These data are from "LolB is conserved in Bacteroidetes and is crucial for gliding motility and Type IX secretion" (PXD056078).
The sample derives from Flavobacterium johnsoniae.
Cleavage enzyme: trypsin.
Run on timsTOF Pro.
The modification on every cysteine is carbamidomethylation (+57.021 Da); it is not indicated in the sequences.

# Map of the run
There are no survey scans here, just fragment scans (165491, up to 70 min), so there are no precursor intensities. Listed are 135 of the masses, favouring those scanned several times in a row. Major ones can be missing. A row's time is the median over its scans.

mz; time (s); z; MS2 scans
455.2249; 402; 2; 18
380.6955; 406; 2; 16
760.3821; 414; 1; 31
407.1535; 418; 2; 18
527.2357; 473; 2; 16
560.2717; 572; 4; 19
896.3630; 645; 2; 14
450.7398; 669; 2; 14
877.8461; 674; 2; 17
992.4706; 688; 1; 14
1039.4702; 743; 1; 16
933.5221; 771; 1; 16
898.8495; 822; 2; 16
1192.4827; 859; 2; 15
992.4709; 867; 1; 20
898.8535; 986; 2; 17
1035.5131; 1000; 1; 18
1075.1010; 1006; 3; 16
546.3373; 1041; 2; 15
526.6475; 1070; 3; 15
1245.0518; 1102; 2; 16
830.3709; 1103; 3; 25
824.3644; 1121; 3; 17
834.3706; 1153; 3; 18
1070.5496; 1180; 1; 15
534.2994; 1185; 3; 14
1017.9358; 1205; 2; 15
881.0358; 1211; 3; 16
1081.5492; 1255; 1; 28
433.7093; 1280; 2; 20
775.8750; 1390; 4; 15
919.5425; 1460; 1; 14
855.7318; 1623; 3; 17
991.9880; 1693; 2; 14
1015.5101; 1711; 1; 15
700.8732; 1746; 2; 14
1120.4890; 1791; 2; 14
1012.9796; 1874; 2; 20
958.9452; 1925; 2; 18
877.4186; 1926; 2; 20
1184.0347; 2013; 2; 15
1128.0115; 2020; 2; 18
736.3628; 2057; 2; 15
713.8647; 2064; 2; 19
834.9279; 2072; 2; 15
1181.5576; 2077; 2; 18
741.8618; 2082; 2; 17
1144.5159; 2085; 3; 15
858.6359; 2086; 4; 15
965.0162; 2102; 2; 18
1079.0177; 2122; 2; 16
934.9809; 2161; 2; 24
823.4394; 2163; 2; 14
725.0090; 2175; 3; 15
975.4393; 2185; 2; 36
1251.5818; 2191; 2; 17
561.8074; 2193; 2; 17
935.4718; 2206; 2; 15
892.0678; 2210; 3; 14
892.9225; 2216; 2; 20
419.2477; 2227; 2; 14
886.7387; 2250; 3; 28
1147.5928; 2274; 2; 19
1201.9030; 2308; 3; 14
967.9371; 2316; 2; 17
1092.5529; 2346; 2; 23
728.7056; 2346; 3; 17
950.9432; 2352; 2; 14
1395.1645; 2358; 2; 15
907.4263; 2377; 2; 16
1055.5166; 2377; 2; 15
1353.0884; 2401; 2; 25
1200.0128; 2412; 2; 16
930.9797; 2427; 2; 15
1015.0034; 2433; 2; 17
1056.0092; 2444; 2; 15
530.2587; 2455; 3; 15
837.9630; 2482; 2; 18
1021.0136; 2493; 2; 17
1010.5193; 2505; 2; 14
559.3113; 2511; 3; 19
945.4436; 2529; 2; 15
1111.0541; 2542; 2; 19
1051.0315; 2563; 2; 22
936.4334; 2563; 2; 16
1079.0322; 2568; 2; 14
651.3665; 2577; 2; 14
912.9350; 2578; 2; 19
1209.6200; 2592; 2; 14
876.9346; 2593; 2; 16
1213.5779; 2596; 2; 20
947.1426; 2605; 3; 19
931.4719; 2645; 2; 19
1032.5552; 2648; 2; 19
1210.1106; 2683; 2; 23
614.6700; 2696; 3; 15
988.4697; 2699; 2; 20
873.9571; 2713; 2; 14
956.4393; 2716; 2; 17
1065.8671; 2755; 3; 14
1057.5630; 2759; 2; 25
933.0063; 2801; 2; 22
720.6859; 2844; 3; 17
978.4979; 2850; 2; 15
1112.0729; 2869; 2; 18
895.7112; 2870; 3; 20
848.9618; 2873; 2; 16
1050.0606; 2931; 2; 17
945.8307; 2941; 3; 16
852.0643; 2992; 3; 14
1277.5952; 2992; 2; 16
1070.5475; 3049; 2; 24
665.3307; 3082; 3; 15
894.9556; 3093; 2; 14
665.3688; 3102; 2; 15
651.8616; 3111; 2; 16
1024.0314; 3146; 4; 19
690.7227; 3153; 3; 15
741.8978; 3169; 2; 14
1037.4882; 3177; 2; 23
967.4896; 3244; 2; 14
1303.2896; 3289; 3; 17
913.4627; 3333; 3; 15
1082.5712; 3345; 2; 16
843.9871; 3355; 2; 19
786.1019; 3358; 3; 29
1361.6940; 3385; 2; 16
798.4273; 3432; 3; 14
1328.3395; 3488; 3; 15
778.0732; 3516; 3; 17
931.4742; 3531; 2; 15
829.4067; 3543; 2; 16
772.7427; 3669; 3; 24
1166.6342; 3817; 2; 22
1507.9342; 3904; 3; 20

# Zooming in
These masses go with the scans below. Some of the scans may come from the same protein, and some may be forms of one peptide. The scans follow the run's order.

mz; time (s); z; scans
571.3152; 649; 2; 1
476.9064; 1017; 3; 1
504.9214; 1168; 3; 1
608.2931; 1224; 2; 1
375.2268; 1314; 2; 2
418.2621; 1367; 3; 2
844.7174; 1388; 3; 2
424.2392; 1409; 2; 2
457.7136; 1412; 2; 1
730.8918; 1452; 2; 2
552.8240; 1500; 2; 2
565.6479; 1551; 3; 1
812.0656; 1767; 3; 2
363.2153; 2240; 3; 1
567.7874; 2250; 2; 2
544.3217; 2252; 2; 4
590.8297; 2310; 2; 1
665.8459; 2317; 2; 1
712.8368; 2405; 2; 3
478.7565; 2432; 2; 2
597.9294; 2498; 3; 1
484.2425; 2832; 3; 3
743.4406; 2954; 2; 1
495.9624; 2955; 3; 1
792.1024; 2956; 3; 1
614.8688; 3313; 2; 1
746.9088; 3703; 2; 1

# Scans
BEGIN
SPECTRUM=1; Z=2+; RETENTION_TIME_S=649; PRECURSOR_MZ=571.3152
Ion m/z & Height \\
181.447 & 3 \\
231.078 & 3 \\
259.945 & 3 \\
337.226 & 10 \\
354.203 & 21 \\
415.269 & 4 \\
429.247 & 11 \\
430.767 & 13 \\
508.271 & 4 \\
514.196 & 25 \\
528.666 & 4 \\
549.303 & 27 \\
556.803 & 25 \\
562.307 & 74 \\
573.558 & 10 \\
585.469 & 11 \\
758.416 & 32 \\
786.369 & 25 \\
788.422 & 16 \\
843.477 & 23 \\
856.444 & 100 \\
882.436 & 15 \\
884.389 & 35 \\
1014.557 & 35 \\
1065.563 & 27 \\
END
Peak annotations: -
Candidates, best first: unidentified

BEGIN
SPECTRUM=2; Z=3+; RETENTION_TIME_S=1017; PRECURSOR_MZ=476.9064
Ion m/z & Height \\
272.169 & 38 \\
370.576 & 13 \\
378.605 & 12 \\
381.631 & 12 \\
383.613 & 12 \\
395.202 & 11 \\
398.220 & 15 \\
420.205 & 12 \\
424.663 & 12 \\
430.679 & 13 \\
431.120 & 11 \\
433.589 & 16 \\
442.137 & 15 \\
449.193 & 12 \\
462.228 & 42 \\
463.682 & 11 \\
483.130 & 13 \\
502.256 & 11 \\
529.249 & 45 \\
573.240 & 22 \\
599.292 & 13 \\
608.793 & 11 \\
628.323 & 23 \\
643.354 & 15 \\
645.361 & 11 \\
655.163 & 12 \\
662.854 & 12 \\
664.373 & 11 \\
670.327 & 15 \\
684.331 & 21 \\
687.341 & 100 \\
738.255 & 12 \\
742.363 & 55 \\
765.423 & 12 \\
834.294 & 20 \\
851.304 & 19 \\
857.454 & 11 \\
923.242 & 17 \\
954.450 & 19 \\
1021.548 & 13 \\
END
Peak annotations: y4 = 462.228 | y6 +PQ = 687.341 | b4 = 529.249 | b5 +V = 628.323 | b6 +N = 742.363 | b7^2 +P = 420.205 | y10-H2O^2 = 599.292
Candidates, best first: {"GREWVNPQGETR": "very likely, 90%"}
Source protein: DUF3127 domain-containing protein (SAMN05444388_101336, A0A1M5GB84)

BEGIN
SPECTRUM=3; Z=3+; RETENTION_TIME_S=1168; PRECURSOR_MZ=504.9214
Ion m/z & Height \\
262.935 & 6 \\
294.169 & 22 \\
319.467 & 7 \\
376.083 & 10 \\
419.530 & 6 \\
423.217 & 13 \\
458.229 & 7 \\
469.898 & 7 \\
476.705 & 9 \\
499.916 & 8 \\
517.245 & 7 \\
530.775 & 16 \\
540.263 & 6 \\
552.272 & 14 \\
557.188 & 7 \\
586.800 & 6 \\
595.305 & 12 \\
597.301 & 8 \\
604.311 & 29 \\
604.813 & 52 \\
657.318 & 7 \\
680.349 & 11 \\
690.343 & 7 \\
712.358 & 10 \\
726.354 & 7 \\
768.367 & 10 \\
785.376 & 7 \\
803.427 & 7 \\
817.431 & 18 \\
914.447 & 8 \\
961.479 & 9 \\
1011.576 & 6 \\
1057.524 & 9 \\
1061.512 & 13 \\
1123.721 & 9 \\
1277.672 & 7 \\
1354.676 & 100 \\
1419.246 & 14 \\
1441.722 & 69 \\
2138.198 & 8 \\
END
Peak annotations: y3 +EFK = 423.217 | y4 +E = 552.272 | y5 +K = 680.349 | y6 +H = 817.431 | y8^2 +DK = 530.775 | y9^2 +F = 604.311 | y10 +F = 1354.676 | y11 +S = 1441.722 | b8 = 961.479 | y9-H2O^2 = 595.305 | y11-H2O^2 = 712.358
Candidates, best first: {"ASFFDKHKEEFK": "near certain, 99%"}
Source protein: ATPase/kinase involved in NAD metabolism-like protein (Fjoh_1586, A5FJJ4)

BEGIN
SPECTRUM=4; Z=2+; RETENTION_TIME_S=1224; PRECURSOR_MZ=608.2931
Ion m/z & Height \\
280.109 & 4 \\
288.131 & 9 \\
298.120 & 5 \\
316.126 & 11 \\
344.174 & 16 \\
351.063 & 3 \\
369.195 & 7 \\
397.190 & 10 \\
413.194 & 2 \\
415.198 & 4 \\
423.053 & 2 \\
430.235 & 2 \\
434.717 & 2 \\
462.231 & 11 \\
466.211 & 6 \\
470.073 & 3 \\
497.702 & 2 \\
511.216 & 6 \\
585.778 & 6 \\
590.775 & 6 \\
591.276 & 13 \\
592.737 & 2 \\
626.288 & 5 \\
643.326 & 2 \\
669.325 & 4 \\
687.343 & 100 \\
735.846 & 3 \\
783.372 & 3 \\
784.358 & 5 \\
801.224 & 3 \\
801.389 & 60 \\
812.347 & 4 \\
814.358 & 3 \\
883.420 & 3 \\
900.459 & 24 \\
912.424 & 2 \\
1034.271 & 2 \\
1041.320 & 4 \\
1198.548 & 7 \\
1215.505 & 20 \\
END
Against scan 2, this peptide measures about 213.13 Da lighter. Shared peaks include scan 2's y4 and y6. Moved by the same mass: scan 2's b4 to 316.126 (b2 here), b5 to 415.198 (b3 here).
Peak annotations: y4 = 462.231 | y6 +PQ = 687.343 | y6^2 = 344.174 | y7 +N = 801.389 | y8 +V = 900.459 | b2 +EW = 316.126 | b3 +V = 415.198 | b5 +NP = 626.288 | y6-H2O = 669.325 | y7-H2O = 783.372 | y7-NH3 = 784.358 | y8-NH3 = 883.420 | b2-H2O = 298.120 | b3-H2O = 397.190 | a2 = 288.131
Candidates, best first: {"EWVNPQGETR": "near certain, 99%"}
Source protein: DUF3127 domain-containing protein (SAMN05444388_101336, A0A1M5GB84)

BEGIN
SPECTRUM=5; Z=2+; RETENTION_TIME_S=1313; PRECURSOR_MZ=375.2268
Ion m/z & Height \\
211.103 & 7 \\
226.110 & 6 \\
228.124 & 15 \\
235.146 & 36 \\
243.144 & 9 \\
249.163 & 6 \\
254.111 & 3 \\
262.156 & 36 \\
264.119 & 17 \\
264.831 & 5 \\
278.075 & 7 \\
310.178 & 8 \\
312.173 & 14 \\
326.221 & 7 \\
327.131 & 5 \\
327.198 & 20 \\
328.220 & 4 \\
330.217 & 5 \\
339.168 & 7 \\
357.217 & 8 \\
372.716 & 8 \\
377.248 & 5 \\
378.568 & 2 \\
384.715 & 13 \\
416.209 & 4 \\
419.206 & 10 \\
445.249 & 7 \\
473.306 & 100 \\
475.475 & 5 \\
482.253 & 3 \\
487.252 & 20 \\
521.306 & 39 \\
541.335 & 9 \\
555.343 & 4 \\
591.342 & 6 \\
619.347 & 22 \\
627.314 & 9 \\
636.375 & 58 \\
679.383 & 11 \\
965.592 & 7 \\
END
Peak annotations: -
Candidates, best first: none found

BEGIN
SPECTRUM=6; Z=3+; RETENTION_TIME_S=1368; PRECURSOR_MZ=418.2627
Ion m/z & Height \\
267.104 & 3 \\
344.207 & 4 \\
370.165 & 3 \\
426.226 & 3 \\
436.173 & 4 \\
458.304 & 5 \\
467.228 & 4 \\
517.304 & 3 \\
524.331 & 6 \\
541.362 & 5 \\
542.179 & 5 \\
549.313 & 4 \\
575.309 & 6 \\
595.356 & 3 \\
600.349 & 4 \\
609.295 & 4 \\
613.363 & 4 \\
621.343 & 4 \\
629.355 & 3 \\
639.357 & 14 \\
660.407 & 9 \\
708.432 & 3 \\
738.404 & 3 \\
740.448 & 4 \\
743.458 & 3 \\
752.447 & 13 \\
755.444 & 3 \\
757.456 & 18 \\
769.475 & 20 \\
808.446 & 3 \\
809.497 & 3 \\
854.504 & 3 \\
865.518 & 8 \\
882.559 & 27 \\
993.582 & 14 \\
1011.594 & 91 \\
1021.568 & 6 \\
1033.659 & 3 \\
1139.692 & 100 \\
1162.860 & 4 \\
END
Peak annotations: y4 = 541.362 | y6 +LD = 769.475 | y7 +L = 882.559 | y8 +E = 1011.594 | y9 +K = 1139.692 | y4-NH3 = 524.331 | y5-NH3 = 639.357 | y6-NH3 = 752.447 | y8-H2O = 993.582
Candidates, best first: {"IKELLDRPIR": "near certain, 99%"}
Source protein: ATPase/kinase involved in NAD metabolism-like protein (Fjoh_1586, A5FJJ4)

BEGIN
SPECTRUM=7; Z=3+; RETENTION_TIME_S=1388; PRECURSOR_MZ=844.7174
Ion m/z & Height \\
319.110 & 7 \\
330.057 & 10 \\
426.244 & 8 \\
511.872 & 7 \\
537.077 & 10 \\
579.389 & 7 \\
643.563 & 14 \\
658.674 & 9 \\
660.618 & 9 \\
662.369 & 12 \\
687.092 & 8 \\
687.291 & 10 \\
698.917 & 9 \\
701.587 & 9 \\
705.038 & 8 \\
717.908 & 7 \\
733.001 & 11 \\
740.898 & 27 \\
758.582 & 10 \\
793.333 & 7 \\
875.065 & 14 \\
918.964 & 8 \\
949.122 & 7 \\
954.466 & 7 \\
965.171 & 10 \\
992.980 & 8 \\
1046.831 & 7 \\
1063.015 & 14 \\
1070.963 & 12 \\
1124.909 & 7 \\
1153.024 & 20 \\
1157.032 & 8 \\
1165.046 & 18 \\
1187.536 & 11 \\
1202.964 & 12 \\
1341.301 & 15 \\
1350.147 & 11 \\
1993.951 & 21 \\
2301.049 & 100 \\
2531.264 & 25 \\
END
Peak annotations: -
Candidates, best first: no peptide assigned

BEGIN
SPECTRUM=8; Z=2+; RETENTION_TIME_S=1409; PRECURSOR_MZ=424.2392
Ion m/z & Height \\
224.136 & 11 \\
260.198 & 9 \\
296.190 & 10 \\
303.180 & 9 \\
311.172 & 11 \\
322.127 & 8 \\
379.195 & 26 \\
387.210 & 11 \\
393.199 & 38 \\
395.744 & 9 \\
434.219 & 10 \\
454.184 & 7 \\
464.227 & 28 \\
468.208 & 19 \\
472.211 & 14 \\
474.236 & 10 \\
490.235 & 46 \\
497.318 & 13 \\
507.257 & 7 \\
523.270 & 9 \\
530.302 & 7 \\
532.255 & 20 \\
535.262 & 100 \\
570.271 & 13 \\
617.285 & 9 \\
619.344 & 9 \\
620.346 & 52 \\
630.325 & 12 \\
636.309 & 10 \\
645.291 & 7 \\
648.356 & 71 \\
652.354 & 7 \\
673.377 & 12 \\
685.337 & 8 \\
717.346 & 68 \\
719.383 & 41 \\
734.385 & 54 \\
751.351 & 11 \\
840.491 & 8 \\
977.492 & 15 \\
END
Peak annotations: y3 +MTK = 379.195 | y4 +Q = 507.257 | y5 +I = 620.346 | y6 +N = 734.385 | y4-NH3 = 490.235 | y6-NH3 = 717.346 | int. IQMT = 474.236
Candidates, best first: {"LNIQMTK": "likely, 75%"}
Source protein: ATPase/kinase involved in NAD metabolism-like protein (Fjoh_1586, A5FJJ4), if the peptide is right

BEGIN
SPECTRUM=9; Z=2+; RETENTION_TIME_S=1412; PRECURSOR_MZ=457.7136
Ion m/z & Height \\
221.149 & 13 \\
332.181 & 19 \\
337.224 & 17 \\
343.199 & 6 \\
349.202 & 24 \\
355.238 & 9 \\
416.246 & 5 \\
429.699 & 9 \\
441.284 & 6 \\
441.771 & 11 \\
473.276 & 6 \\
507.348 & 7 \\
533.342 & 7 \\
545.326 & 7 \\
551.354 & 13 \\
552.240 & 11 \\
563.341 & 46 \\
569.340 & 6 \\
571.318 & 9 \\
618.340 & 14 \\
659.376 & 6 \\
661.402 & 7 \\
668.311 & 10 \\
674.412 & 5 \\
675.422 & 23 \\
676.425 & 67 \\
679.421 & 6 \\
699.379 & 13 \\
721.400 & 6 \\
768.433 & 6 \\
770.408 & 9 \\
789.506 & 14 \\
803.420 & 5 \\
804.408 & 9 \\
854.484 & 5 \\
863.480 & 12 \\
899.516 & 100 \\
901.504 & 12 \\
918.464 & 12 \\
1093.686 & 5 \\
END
Peak annotations: -
Candidates, best first: no reliable match

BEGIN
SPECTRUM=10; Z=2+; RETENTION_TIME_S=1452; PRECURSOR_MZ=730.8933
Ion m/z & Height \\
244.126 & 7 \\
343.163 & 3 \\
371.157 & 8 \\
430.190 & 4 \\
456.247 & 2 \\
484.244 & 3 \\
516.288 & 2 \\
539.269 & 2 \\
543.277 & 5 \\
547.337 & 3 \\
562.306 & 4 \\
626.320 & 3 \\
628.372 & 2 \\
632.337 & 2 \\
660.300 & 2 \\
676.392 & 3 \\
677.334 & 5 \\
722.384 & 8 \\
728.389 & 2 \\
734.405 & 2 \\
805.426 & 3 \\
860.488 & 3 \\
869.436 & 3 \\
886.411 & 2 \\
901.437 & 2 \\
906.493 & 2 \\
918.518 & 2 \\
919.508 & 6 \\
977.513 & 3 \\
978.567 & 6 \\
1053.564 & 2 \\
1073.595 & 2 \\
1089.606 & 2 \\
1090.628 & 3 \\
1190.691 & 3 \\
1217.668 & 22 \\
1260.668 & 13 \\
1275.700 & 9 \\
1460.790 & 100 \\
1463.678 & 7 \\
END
Peak annotations: y2 +PQ = 244.126 | y6 = 677.334 | y7 +K = 805.426 | y8 +L = 918.518 | y11 +NDL = 1260.668 | b4 = 430.190 | b5 +L = 543.277 | b10 = 1089.606 | b11 +Q = 1217.668 | y6-NH3 = 660.300 | prec-NH3^2 = 722.384 | prec = 1460.790 | int. NDL = 343.163 | int. NDLL = 456.247
Candidates, best first: {"TVNDLLKPAHQPQ": "near certain, 99%"}
Source protein: ATPase/kinase involved in NAD metabolism-like protein (Fjoh_1586, A5FJJ4)

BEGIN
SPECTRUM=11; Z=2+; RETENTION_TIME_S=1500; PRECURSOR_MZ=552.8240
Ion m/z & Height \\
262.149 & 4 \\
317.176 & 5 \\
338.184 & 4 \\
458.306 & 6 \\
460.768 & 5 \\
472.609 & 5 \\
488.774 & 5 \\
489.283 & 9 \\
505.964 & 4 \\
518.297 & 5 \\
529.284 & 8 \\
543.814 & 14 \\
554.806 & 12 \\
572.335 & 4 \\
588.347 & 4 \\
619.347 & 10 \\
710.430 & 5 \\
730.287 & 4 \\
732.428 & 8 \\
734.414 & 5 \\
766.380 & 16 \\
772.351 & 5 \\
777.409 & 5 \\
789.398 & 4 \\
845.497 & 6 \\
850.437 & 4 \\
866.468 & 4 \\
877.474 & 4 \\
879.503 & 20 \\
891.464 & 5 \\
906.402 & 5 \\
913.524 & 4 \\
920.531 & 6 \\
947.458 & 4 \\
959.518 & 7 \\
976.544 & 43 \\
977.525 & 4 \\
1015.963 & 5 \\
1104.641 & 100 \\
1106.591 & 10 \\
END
Peak annotations: y5 = 518.297 | y6 +T = 619.347 | y7 +I = 732.428 | y8 +F = 879.503 | y9 +P = 976.544 | y9^2 = 488.774 | y9-NH3 = 959.518 | prec-H2O^2 = 543.814 | prec = 1104.641
Candidates, best first: {"KPFITLSGNK": "near certain, 99%"}
Source protein: ATPase/kinase involved in NAD metabolism-like protein (Fjoh_1586, A5FJJ4)

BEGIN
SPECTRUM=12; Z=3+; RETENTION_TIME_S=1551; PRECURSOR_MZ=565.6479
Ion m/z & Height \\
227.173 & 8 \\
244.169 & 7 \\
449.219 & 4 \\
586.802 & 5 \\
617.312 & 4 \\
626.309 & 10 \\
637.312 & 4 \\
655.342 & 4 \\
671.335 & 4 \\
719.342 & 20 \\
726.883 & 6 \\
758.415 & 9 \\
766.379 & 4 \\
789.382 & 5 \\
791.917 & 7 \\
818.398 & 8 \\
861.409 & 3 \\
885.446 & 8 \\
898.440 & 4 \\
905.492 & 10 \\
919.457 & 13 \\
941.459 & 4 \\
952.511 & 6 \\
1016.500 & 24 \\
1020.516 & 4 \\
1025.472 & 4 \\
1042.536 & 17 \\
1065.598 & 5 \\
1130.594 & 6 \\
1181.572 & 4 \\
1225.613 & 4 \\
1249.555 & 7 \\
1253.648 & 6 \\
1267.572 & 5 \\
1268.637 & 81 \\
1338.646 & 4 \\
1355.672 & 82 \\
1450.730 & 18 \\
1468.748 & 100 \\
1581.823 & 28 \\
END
Peak annotations: y2 +PK = 244.169 | y7 = 758.415 | y8 +F = 905.492 | y9 +H = 1042.536 | y11 +PE = 1268.637 | y12 +S = 1355.672 | y13 +L = 1468.748 | y14 +L = 1581.823 | b2 +LL = 227.173 | y11-NH3^2 = 626.309 | y12-NH3 = 1338.646 | y13-H2O = 1450.730
Candidates, best first: {"LLLSPEHFNSANKPK": "near certain, 99%"}
Source protein: ATPase/kinase involved in NAD metabolism-like protein (Fjoh_1586, A5FJJ4)

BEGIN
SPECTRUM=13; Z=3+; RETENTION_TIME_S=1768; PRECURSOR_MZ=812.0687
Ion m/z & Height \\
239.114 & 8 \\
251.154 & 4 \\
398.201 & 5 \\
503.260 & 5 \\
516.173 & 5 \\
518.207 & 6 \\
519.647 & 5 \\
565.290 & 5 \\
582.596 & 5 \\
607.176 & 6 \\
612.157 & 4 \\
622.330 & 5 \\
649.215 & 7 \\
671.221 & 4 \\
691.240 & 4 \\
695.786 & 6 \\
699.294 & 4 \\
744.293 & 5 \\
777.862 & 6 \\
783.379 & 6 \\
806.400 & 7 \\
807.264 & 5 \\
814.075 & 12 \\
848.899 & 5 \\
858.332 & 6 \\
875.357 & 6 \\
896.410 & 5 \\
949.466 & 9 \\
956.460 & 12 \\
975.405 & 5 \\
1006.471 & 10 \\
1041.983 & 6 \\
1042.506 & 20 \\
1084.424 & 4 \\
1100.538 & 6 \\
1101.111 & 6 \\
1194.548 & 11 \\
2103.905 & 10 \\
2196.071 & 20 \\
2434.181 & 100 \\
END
Peak annotations: y8 = 949.466 | y17^2 = 1006.471 | y18^2 +A = 1041.983 | y19 +I = 2196.071 | b2 +TH = 239.114 | b10^2 = 565.290 | y13-NH3^2 = 777.862 | prec-NH3^3 = 806.400 | prec = 2434.181
Candidates, best first: {"THIATPIEEHLNECVHYATAK": "very likely, 90%"}
Source protein: ATPase/kinase involved in NAD metabolism-like protein (Fjoh_1586, A5FJJ4)

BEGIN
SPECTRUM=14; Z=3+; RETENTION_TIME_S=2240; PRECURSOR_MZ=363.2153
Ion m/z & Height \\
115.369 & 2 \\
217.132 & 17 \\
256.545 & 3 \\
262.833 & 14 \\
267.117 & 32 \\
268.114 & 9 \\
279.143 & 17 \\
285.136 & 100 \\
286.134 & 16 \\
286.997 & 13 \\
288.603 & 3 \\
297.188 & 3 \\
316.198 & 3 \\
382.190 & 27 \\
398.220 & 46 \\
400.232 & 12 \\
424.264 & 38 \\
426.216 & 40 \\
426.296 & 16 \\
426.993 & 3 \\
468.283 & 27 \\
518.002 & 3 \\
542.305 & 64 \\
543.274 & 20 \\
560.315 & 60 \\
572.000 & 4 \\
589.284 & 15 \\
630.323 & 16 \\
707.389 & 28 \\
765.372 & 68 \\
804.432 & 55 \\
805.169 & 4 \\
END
Peak annotations: y4 = 560.315 | y5 +F = 707.389 | y6 +P = 804.432 | y4-H2O = 542.305
Candidates, best first: {"AVLPFHLYK": "very likely, 90%"}
Source protein: ATPase/kinase involved in NAD metabolism-like protein (Fjoh_1586, A5FJJ4)

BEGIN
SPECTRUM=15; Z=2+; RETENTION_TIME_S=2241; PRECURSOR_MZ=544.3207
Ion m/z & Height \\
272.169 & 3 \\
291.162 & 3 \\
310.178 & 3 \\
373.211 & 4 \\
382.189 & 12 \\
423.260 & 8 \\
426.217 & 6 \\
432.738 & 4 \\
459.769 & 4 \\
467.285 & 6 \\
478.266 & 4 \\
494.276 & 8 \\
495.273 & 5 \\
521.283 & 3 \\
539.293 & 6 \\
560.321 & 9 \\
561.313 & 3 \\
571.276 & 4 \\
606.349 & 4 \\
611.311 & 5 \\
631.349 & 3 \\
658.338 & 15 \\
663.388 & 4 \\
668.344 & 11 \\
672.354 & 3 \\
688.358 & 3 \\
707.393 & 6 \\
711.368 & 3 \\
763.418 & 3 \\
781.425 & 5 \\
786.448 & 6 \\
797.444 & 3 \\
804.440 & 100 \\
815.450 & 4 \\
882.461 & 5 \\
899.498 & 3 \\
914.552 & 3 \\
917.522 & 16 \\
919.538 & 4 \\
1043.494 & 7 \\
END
Same neutral mass as scan 14, in a different charge state and at about the same time. Shared peaks include that scan's y4, y5 and y6.
Peak annotations: y2 +YK = 310.178 | y3 +L = 423.260 | y4 +H = 560.321 | y5 +F = 707.393 | y6 +P = 804.440 | y7 +L = 917.522 | int. PFH = 382.189 | int. LPFH = 495.273 | int. PFHLY = 658.338
Candidates, best first: {"AVLPFHLYK": "near certain, 99%"}
Source protein: ATPase/kinase involved in NAD metabolism-like protein (Fjoh_1586, A5FJJ4)

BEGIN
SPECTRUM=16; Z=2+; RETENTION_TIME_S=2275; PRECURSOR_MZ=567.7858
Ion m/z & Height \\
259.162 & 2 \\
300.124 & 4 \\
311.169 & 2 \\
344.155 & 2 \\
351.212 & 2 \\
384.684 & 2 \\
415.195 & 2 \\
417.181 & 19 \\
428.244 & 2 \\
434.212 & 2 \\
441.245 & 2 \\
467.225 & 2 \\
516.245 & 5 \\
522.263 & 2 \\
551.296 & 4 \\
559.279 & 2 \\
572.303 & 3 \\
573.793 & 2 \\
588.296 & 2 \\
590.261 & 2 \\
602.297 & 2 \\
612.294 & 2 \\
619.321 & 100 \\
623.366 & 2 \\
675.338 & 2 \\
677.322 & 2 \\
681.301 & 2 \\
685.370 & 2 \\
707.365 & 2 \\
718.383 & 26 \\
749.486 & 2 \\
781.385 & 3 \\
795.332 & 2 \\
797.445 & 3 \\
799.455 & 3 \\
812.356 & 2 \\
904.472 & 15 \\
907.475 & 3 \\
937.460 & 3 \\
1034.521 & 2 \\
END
Peak annotations: y4 = 522.263 | y5 +P = 619.321 | y6 +V = 718.383 | y7 +W = 904.472 | b3 +TEW = 417.181 | b4 +V = 516.245 | y5-NH3 = 602.297 | prec-NH3^2 = 559.279 | int. EWV = 415.195
Candidates, best first: {"TEWVPEFAR": "near certain, 99%"}
Source protein: ATPase/kinase involved in NAD metabolism-like protein (Fjoh_1586, A5FJJ4)

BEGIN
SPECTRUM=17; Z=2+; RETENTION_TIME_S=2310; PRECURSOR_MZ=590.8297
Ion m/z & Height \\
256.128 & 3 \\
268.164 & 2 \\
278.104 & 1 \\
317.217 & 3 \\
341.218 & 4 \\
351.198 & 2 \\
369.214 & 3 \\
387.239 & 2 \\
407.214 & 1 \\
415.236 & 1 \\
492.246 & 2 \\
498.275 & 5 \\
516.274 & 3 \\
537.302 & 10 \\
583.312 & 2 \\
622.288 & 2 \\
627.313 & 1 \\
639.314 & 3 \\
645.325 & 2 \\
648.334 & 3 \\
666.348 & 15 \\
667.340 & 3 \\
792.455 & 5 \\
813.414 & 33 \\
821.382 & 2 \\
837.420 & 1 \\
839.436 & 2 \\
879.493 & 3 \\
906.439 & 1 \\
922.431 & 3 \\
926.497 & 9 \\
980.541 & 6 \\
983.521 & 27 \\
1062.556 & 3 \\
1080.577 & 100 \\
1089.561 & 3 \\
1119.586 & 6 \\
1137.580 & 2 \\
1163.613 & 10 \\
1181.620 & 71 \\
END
Peak annotations: y8 = 792.455 | y9 +S = 879.493 | y10 +T = 980.541
Candidates, best first: {"SITSSAFGVLAK": "very likely, 90%"}
Source protein: Beta-lactamase (Fjoh_1179, A5FKQ3)
Probably mixed in: TPGLFEGYGIK [z=2] - b3 = 256.128 | y3 = 317.217 | b4 = 369.214 | y5 = 537.302 | b6 = 645.325 | y6 = 666.348 | y7 = 813.414 | b9 = 922.431 | y8 = 926.497 | y9 = 983.521 | y10 = 1080.577

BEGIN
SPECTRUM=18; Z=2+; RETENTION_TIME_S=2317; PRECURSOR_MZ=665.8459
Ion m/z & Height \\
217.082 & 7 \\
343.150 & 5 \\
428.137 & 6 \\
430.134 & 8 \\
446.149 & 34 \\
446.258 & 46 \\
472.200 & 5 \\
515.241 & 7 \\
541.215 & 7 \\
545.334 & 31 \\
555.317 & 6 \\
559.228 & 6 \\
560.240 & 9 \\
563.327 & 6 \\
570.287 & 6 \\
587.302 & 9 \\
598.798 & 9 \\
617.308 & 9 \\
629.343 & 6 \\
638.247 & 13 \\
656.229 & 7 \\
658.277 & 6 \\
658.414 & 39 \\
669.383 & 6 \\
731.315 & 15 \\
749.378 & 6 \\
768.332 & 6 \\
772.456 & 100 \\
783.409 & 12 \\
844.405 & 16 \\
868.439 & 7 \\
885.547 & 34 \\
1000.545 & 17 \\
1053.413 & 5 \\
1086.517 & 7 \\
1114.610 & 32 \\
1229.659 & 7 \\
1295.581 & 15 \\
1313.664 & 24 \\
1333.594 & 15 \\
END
Peak annotations: y4 = 446.258 | y5 +V = 545.334 | y6 +L = 658.414 | y7 +N = 772.456 | y8 +I = 885.547 | y10 +ND = 1114.610 | y11 +D = 1229.659 | b2 +TD = 217.082 | b4 +ND = 446.149 | b5 +I = 559.228 | b4-H2O = 428.137 | b5-H2O = 541.215
Candidates, best first: {"TDNDINLVDLAK": "near certain, 99%"}
Source protein: Beta-lactamase (Fjoh_1179, A5FKQ3)

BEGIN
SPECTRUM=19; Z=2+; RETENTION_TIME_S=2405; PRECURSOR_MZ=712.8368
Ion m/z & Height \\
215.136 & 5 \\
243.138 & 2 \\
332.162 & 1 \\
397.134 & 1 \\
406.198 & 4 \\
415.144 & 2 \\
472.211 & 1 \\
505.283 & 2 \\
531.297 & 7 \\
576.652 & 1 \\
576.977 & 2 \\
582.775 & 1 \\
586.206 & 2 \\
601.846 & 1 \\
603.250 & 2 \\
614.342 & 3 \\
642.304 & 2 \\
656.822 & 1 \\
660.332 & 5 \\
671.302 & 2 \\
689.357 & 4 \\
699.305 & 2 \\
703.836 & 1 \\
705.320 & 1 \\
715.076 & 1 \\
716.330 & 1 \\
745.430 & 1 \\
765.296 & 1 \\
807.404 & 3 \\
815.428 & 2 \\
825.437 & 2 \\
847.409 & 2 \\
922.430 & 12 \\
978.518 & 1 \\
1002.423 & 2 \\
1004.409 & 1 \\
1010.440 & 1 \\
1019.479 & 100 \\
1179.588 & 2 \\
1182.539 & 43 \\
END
Peak annotations: y4 = 531.297 | y5 +E = 660.332 | y6 +F = 807.404 | y7 +D = 922.430 | y8 +P = 1019.479 | y9 +Y = 1182.539 | b2 +EL = 243.138 | b3 +Y = 406.198 | y9-H2O^2 = 582.775 | a2 = 215.136 | prec-H2O^2 = 703.836 | int. PDFENL = 716.330
Candidates, best first: {"ELYPDFENLER": "near certain, 99%"}
Source protein: ATPase/kinase involved in NAD metabolism-like protein (Fjoh_1586, A5FJJ4)

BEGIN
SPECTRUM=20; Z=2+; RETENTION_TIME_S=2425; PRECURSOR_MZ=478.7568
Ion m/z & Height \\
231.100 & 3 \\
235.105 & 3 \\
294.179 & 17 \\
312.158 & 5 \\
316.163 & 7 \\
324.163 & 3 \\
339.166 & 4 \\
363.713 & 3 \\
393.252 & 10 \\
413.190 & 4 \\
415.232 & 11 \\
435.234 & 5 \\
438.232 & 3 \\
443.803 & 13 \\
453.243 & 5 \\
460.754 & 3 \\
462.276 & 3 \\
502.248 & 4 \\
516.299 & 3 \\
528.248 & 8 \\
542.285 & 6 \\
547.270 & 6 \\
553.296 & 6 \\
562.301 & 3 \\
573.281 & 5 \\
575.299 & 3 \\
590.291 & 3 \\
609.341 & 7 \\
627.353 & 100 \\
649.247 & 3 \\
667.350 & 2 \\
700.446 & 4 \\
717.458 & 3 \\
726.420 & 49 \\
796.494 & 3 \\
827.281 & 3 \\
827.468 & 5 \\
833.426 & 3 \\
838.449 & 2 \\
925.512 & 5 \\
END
Peak annotations: y2 +FK = 294.179 | y3 +V = 393.252 | y5 +FS = 627.353 | y6 +V = 726.420 | y6^2 = 363.713 | y7 +T = 827.468 | b2 +ET = 231.100 | y4-H2O = 462.276 | y5-H2O = 609.341 | b3-H2O = 312.158
Candidates, best first: {"ETVFSVFK": "near certain, 99%"}
Source protein: ATPase/kinase involved in NAD metabolism-like protein (Fjoh_1586, A5FJJ4)

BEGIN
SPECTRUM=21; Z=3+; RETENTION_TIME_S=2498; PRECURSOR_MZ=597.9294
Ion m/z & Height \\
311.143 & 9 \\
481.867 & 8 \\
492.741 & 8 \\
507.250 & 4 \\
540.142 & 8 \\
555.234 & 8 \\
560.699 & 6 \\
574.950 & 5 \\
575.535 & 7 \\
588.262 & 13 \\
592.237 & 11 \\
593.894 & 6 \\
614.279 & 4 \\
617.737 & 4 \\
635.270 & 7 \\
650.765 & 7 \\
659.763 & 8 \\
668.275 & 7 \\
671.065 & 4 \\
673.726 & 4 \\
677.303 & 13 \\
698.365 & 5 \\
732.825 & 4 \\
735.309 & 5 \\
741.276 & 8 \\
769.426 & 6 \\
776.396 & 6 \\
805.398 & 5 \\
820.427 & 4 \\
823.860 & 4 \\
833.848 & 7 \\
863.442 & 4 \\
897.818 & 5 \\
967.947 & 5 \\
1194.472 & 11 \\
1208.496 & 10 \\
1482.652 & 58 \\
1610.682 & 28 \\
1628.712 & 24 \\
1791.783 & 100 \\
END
Peak annotations: -
Candidates, best first: no peptide assigned

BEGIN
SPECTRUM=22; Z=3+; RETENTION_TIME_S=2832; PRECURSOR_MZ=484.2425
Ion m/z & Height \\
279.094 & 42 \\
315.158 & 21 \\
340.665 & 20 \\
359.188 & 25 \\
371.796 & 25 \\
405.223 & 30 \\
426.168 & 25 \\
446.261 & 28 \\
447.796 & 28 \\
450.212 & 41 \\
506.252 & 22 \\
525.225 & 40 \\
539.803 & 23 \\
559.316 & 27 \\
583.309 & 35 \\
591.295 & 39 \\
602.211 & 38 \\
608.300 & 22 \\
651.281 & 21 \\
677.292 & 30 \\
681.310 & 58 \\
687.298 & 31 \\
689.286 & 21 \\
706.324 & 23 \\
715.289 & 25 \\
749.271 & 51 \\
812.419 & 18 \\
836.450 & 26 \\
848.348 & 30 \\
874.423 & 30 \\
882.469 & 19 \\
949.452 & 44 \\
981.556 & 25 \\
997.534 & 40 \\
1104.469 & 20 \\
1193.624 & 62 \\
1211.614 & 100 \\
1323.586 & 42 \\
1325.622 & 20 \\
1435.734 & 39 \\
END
Peak annotations: -
Candidates, best first: unassigned

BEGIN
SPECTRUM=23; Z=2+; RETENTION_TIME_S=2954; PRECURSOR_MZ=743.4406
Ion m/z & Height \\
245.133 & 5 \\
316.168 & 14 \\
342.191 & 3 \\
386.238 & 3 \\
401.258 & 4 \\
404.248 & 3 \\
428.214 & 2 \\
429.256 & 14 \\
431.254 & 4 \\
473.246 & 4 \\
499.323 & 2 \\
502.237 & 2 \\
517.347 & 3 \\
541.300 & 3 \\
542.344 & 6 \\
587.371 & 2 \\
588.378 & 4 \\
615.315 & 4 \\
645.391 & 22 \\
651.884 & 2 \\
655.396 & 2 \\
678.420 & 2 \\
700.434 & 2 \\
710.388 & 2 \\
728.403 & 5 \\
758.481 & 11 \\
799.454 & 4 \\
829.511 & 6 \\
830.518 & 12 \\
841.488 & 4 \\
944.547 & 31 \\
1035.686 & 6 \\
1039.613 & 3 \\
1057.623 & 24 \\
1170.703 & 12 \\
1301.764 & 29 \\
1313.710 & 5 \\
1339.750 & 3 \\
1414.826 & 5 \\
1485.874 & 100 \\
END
Peak annotations: y3 +KEK = 404.248 | y5 +AL = 588.378 | y6 +G = 645.391 | y7 +L = 758.481 | y8 +A = 829.511 | y9 +D = 944.547 | y10 +I = 1057.623 | y11 +I = 1170.703 | y12 +M = 1301.764 | y13 +I = 1414.826 | b3 +AIM = 316.168 | b4 +I = 429.256 | b5 +I = 542.344 | b7 +DA = 728.403 | b8 +L = 841.488 | b13 = 1339.750 | y3-H2O = 386.238 | y4-H2O = 499.323 | y10-H2O = 1039.613 | b7-H2O = 710.388 | a4 = 401.258 | prec = 1485.874 | int. IM = 245.133 | int. MIID = 473.246
Candidates, best first: {"AIMIIDALGALKEK": "near certain, 99%"}
Source protein: ATPase/kinase involved in NAD metabolism-like protein (Fjoh_1586, A5FJJ4)

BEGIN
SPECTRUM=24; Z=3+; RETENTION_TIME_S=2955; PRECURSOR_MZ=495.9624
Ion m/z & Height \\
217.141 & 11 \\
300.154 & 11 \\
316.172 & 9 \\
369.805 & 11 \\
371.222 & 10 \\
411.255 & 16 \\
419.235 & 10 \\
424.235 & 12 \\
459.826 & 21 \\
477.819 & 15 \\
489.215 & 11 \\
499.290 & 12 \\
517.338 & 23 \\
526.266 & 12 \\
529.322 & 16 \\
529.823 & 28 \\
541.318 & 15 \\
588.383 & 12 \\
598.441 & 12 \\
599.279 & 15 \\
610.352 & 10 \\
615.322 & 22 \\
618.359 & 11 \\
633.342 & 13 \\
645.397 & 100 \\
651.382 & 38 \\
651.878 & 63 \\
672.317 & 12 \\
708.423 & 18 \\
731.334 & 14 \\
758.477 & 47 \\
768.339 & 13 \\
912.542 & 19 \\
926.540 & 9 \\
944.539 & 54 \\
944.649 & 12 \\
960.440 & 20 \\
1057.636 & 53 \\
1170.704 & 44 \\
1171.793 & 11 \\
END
The same neutral mass as scan 23, at another charge and at about the same time. Shared peaks include scan 23's b3, y5, y6, y7, y9, y10 and y11.
Peak annotations: y4 = 517.338 | y5 +A = 588.383 | y6 +G = 645.397 | y7 +L = 758.477 | y9 +DA = 944.539 | y10 +I = 1057.636 | y10^2 = 529.322 | y11 +I = 1170.704 | y12^2 +M = 651.382 | b3 +AIM = 316.172 | y7-NH3^2 = 371.222 | y9-H2O = 926.540
Candidates, best first: {"AIMIIDALGALKEK": "near certain, 99%"}
Source protein: ATPase/kinase involved in NAD metabolism-like protein (Fjoh_1586, A5FJJ4)

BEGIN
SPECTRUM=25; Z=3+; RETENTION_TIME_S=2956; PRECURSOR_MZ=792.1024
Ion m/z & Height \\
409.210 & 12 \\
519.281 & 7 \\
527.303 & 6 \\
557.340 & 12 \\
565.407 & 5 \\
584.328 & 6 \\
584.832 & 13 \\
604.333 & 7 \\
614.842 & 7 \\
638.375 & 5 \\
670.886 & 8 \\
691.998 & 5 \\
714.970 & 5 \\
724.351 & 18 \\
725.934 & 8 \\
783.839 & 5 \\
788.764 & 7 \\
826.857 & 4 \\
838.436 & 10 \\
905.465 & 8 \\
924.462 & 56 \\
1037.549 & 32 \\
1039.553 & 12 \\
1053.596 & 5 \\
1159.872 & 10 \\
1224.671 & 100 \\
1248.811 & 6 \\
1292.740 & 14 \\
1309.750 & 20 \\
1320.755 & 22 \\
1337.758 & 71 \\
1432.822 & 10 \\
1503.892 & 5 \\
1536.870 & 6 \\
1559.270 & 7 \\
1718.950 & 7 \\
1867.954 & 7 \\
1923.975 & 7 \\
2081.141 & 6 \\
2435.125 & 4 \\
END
Peak annotations: y3 +DFK = 409.210 | y6 +SEV = 724.351 | y8 +SL = 924.462 | y9 +L = 1037.549 | y9^2 = 519.281 | y11^2 +GI = 604.333 | b5 = 557.340 | b10 = 1053.596 | b10^2 = 527.303 | b11^2 +N = 584.328 | b12 +G = 1224.671 | b13 +I = 1337.758 | b14^2 +L = 725.934 | b20 = 2081.141 | b14-H2O = 1432.822
Candidates, best first: {"SSLIRPATINNGILSLSEVDFK": "very likely, 90%"}
Source protein: ATPase/kinase involved in NAD metabolism-like protein (Fjoh_1586, A5FJJ4)

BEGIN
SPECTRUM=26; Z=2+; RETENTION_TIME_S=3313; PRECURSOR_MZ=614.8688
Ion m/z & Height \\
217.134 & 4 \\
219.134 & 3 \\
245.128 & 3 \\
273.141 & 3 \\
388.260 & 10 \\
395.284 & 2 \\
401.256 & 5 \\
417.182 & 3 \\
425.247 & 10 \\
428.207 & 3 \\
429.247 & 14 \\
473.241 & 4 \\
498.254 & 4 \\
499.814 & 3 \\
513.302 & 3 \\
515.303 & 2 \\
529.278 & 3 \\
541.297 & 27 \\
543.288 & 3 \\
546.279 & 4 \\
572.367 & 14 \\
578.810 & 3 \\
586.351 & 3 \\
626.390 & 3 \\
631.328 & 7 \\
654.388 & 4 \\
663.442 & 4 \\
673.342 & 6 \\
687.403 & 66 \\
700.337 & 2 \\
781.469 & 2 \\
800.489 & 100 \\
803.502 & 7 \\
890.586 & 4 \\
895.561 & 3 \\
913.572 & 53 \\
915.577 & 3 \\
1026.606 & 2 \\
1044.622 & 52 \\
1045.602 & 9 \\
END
Against scan 24, the neutral mass is about 257.14 Da lighter. Shifted by that mass: scan 24's y6 to 388.260 (y4 here), y9 to 687.403 (y7 here), y10 to 800.489 (y8 here), y11 to 913.572 (y9 here).
Peak annotations: y4 = 388.260 | y6 +AL = 572.367 | y7 +D = 687.403 | y8 +I = 800.489 | y9 +I = 913.572 | y10 +M = 1044.622 | b4 = 429.247 | y9-H2O = 895.561 | y10-H2O = 1026.606 | a4 = 401.256 | int. MIID = 473.241
Candidates, best first: {"AIMIIDALGALK": "near certain, 99%"}
Source protein: ATPase/kinase involved in NAD metabolism-like protein (Fjoh_1586, A5FJJ4)

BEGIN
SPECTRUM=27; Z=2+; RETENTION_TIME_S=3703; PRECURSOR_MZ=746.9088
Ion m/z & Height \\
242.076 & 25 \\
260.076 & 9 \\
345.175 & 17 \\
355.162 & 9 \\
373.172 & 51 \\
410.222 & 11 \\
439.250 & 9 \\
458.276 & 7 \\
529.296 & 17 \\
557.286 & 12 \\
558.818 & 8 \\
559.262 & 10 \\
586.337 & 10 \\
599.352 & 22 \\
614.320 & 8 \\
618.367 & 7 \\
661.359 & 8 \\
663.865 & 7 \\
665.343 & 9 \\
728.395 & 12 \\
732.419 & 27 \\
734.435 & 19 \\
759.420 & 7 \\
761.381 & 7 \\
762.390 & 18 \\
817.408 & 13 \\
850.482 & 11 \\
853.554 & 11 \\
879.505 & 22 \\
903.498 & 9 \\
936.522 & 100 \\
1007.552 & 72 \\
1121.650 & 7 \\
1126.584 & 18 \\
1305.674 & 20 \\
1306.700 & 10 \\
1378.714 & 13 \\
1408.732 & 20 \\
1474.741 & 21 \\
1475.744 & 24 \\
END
Peak annotations: y8 = 936.522 | y9 +A = 1007.552 | b3 +DKE = 373.172 | b5 +LA = 557.286 | b3-H2O = 355.162 | b12-NH3^2 = 665.343 | a3 = 345.175 | a5 = 529.296
Candidates, best first: {"DKELAIFIIGMDK": "very likely, 90%"}
Source protein: ATPase/kinase involved in NAD metabolism-like protein (Fjoh_1586, A5FJJ4)

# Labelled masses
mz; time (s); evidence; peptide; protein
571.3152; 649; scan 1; not assigned; -
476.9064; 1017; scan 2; GREWVNPQGETR; DUF3127 domain-containing protein (A0A1M5GB84)
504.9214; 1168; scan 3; ASFFDKHKEEFK; ATPase/kinase involved in NAD metabolism-like protein (A5FJJ4)
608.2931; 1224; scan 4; EWVNPQGETR; DUF3127 domain-containing protein (A0A1M5GB84)
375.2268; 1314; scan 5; not assigned; -
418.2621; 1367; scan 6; IKELLDRPIR; ATPase/kinase involved in NAD metabolism-like protein (A5FJJ4)
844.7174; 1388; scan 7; not assigned; -
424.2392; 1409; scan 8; LNIQMTK (uncertain); ATPase/kinase involved in NAD metabolism-like protein (A5FJJ4), if the peptide is right
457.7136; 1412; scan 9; not assigned; -
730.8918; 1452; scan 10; TVNDLLKPAHQPQ; ATPase/kinase involved in NAD metabolism-like protein (A5FJJ4)
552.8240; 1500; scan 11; KPFITLSGNK; ATPase/kinase involved in NAD metabolism-like protein (A5FJJ4)
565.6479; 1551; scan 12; LLLSPEHFNSANKPK; ATPase/kinase involved in NAD metabolism-like protein (A5FJJ4)
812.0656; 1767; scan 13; THIATPIEEHLNECVHYATAK; ATPase/kinase involved in NAD metabolism-like protein (A5FJJ4)
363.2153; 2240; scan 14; AVLPFHLYK; ATPase/kinase involved in NAD metabolism-like protein (A5FJJ4)
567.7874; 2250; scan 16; TEWVPEFAR; ATPase/kinase involved in NAD metabolism-like protein (A5FJJ4)
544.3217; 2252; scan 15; AVLPFHLYK; ATPase/kinase involved in NAD metabolism-like protein (A5FJJ4)
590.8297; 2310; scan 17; SITSSAFGVLAK; Beta-lactamase (A5FKQ3)
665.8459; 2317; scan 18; TDNDINLVDLAK; Beta-lactamase (A5FKQ3)
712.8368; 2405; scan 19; ELYPDFENLER; ATPase/kinase involved in NAD metabolism-like protein (A5FJJ4)
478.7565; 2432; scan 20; ETVFSVFK; ATPase/kinase involved in NAD metabolism-like protein (A5FJJ4)
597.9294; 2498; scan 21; not assigned; -
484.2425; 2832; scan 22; not assigned; -
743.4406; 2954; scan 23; AIMIIDALGALKEK; ATPase/kinase involved in NAD metabolism-like protein (A5FJJ4)
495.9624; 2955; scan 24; AIMIIDALGALKEK; ATPase/kinase involved in NAD metabolism-like protein (A5FJJ4)
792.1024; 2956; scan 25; SSLIRPATINNGILSLSEVDFK; ATPase/kinase involved in NAD metabolism-like protein (A5FJJ4)
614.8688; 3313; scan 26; AIMIIDALGALK; ATPase/kinase involved in NAD metabolism-like protein (A5FJJ4)
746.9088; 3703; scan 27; DKELAIFIIGMDK; ATPase/kinase involved in NAD metabolism-like protein (A5FJJ4)

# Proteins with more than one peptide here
- Scans 2 and 4: 2 peptides of DUF3127 domain-containing protein (SAMN05444388_101336, A0A1M5GB84). These scans cover residues 66-77 of its 123 residues.
- Scans 3, 6, 10, 11, 12, 13, 14, 15, 16, 19, 20, 23, 24, 25, 26 and 27: 14 peptides of ATPase/kinase involved in NAD metabolism-like protein (Fjoh_1586, A5FJJ4). These scans cover residues 38-46, 145-152, 160-169, 176-189, 223-244, 247-258, 299-311, 324-334, 344-388, 558-567 and 692-704 of its 704 residues. Scan 8 may belong here too.
- Scans 17 and 18: 2 peptides of Beta-lactamase (Fjoh_1179, A5FKQ3). These scans cover residues 55-66 and 195-206 of its 449 residues.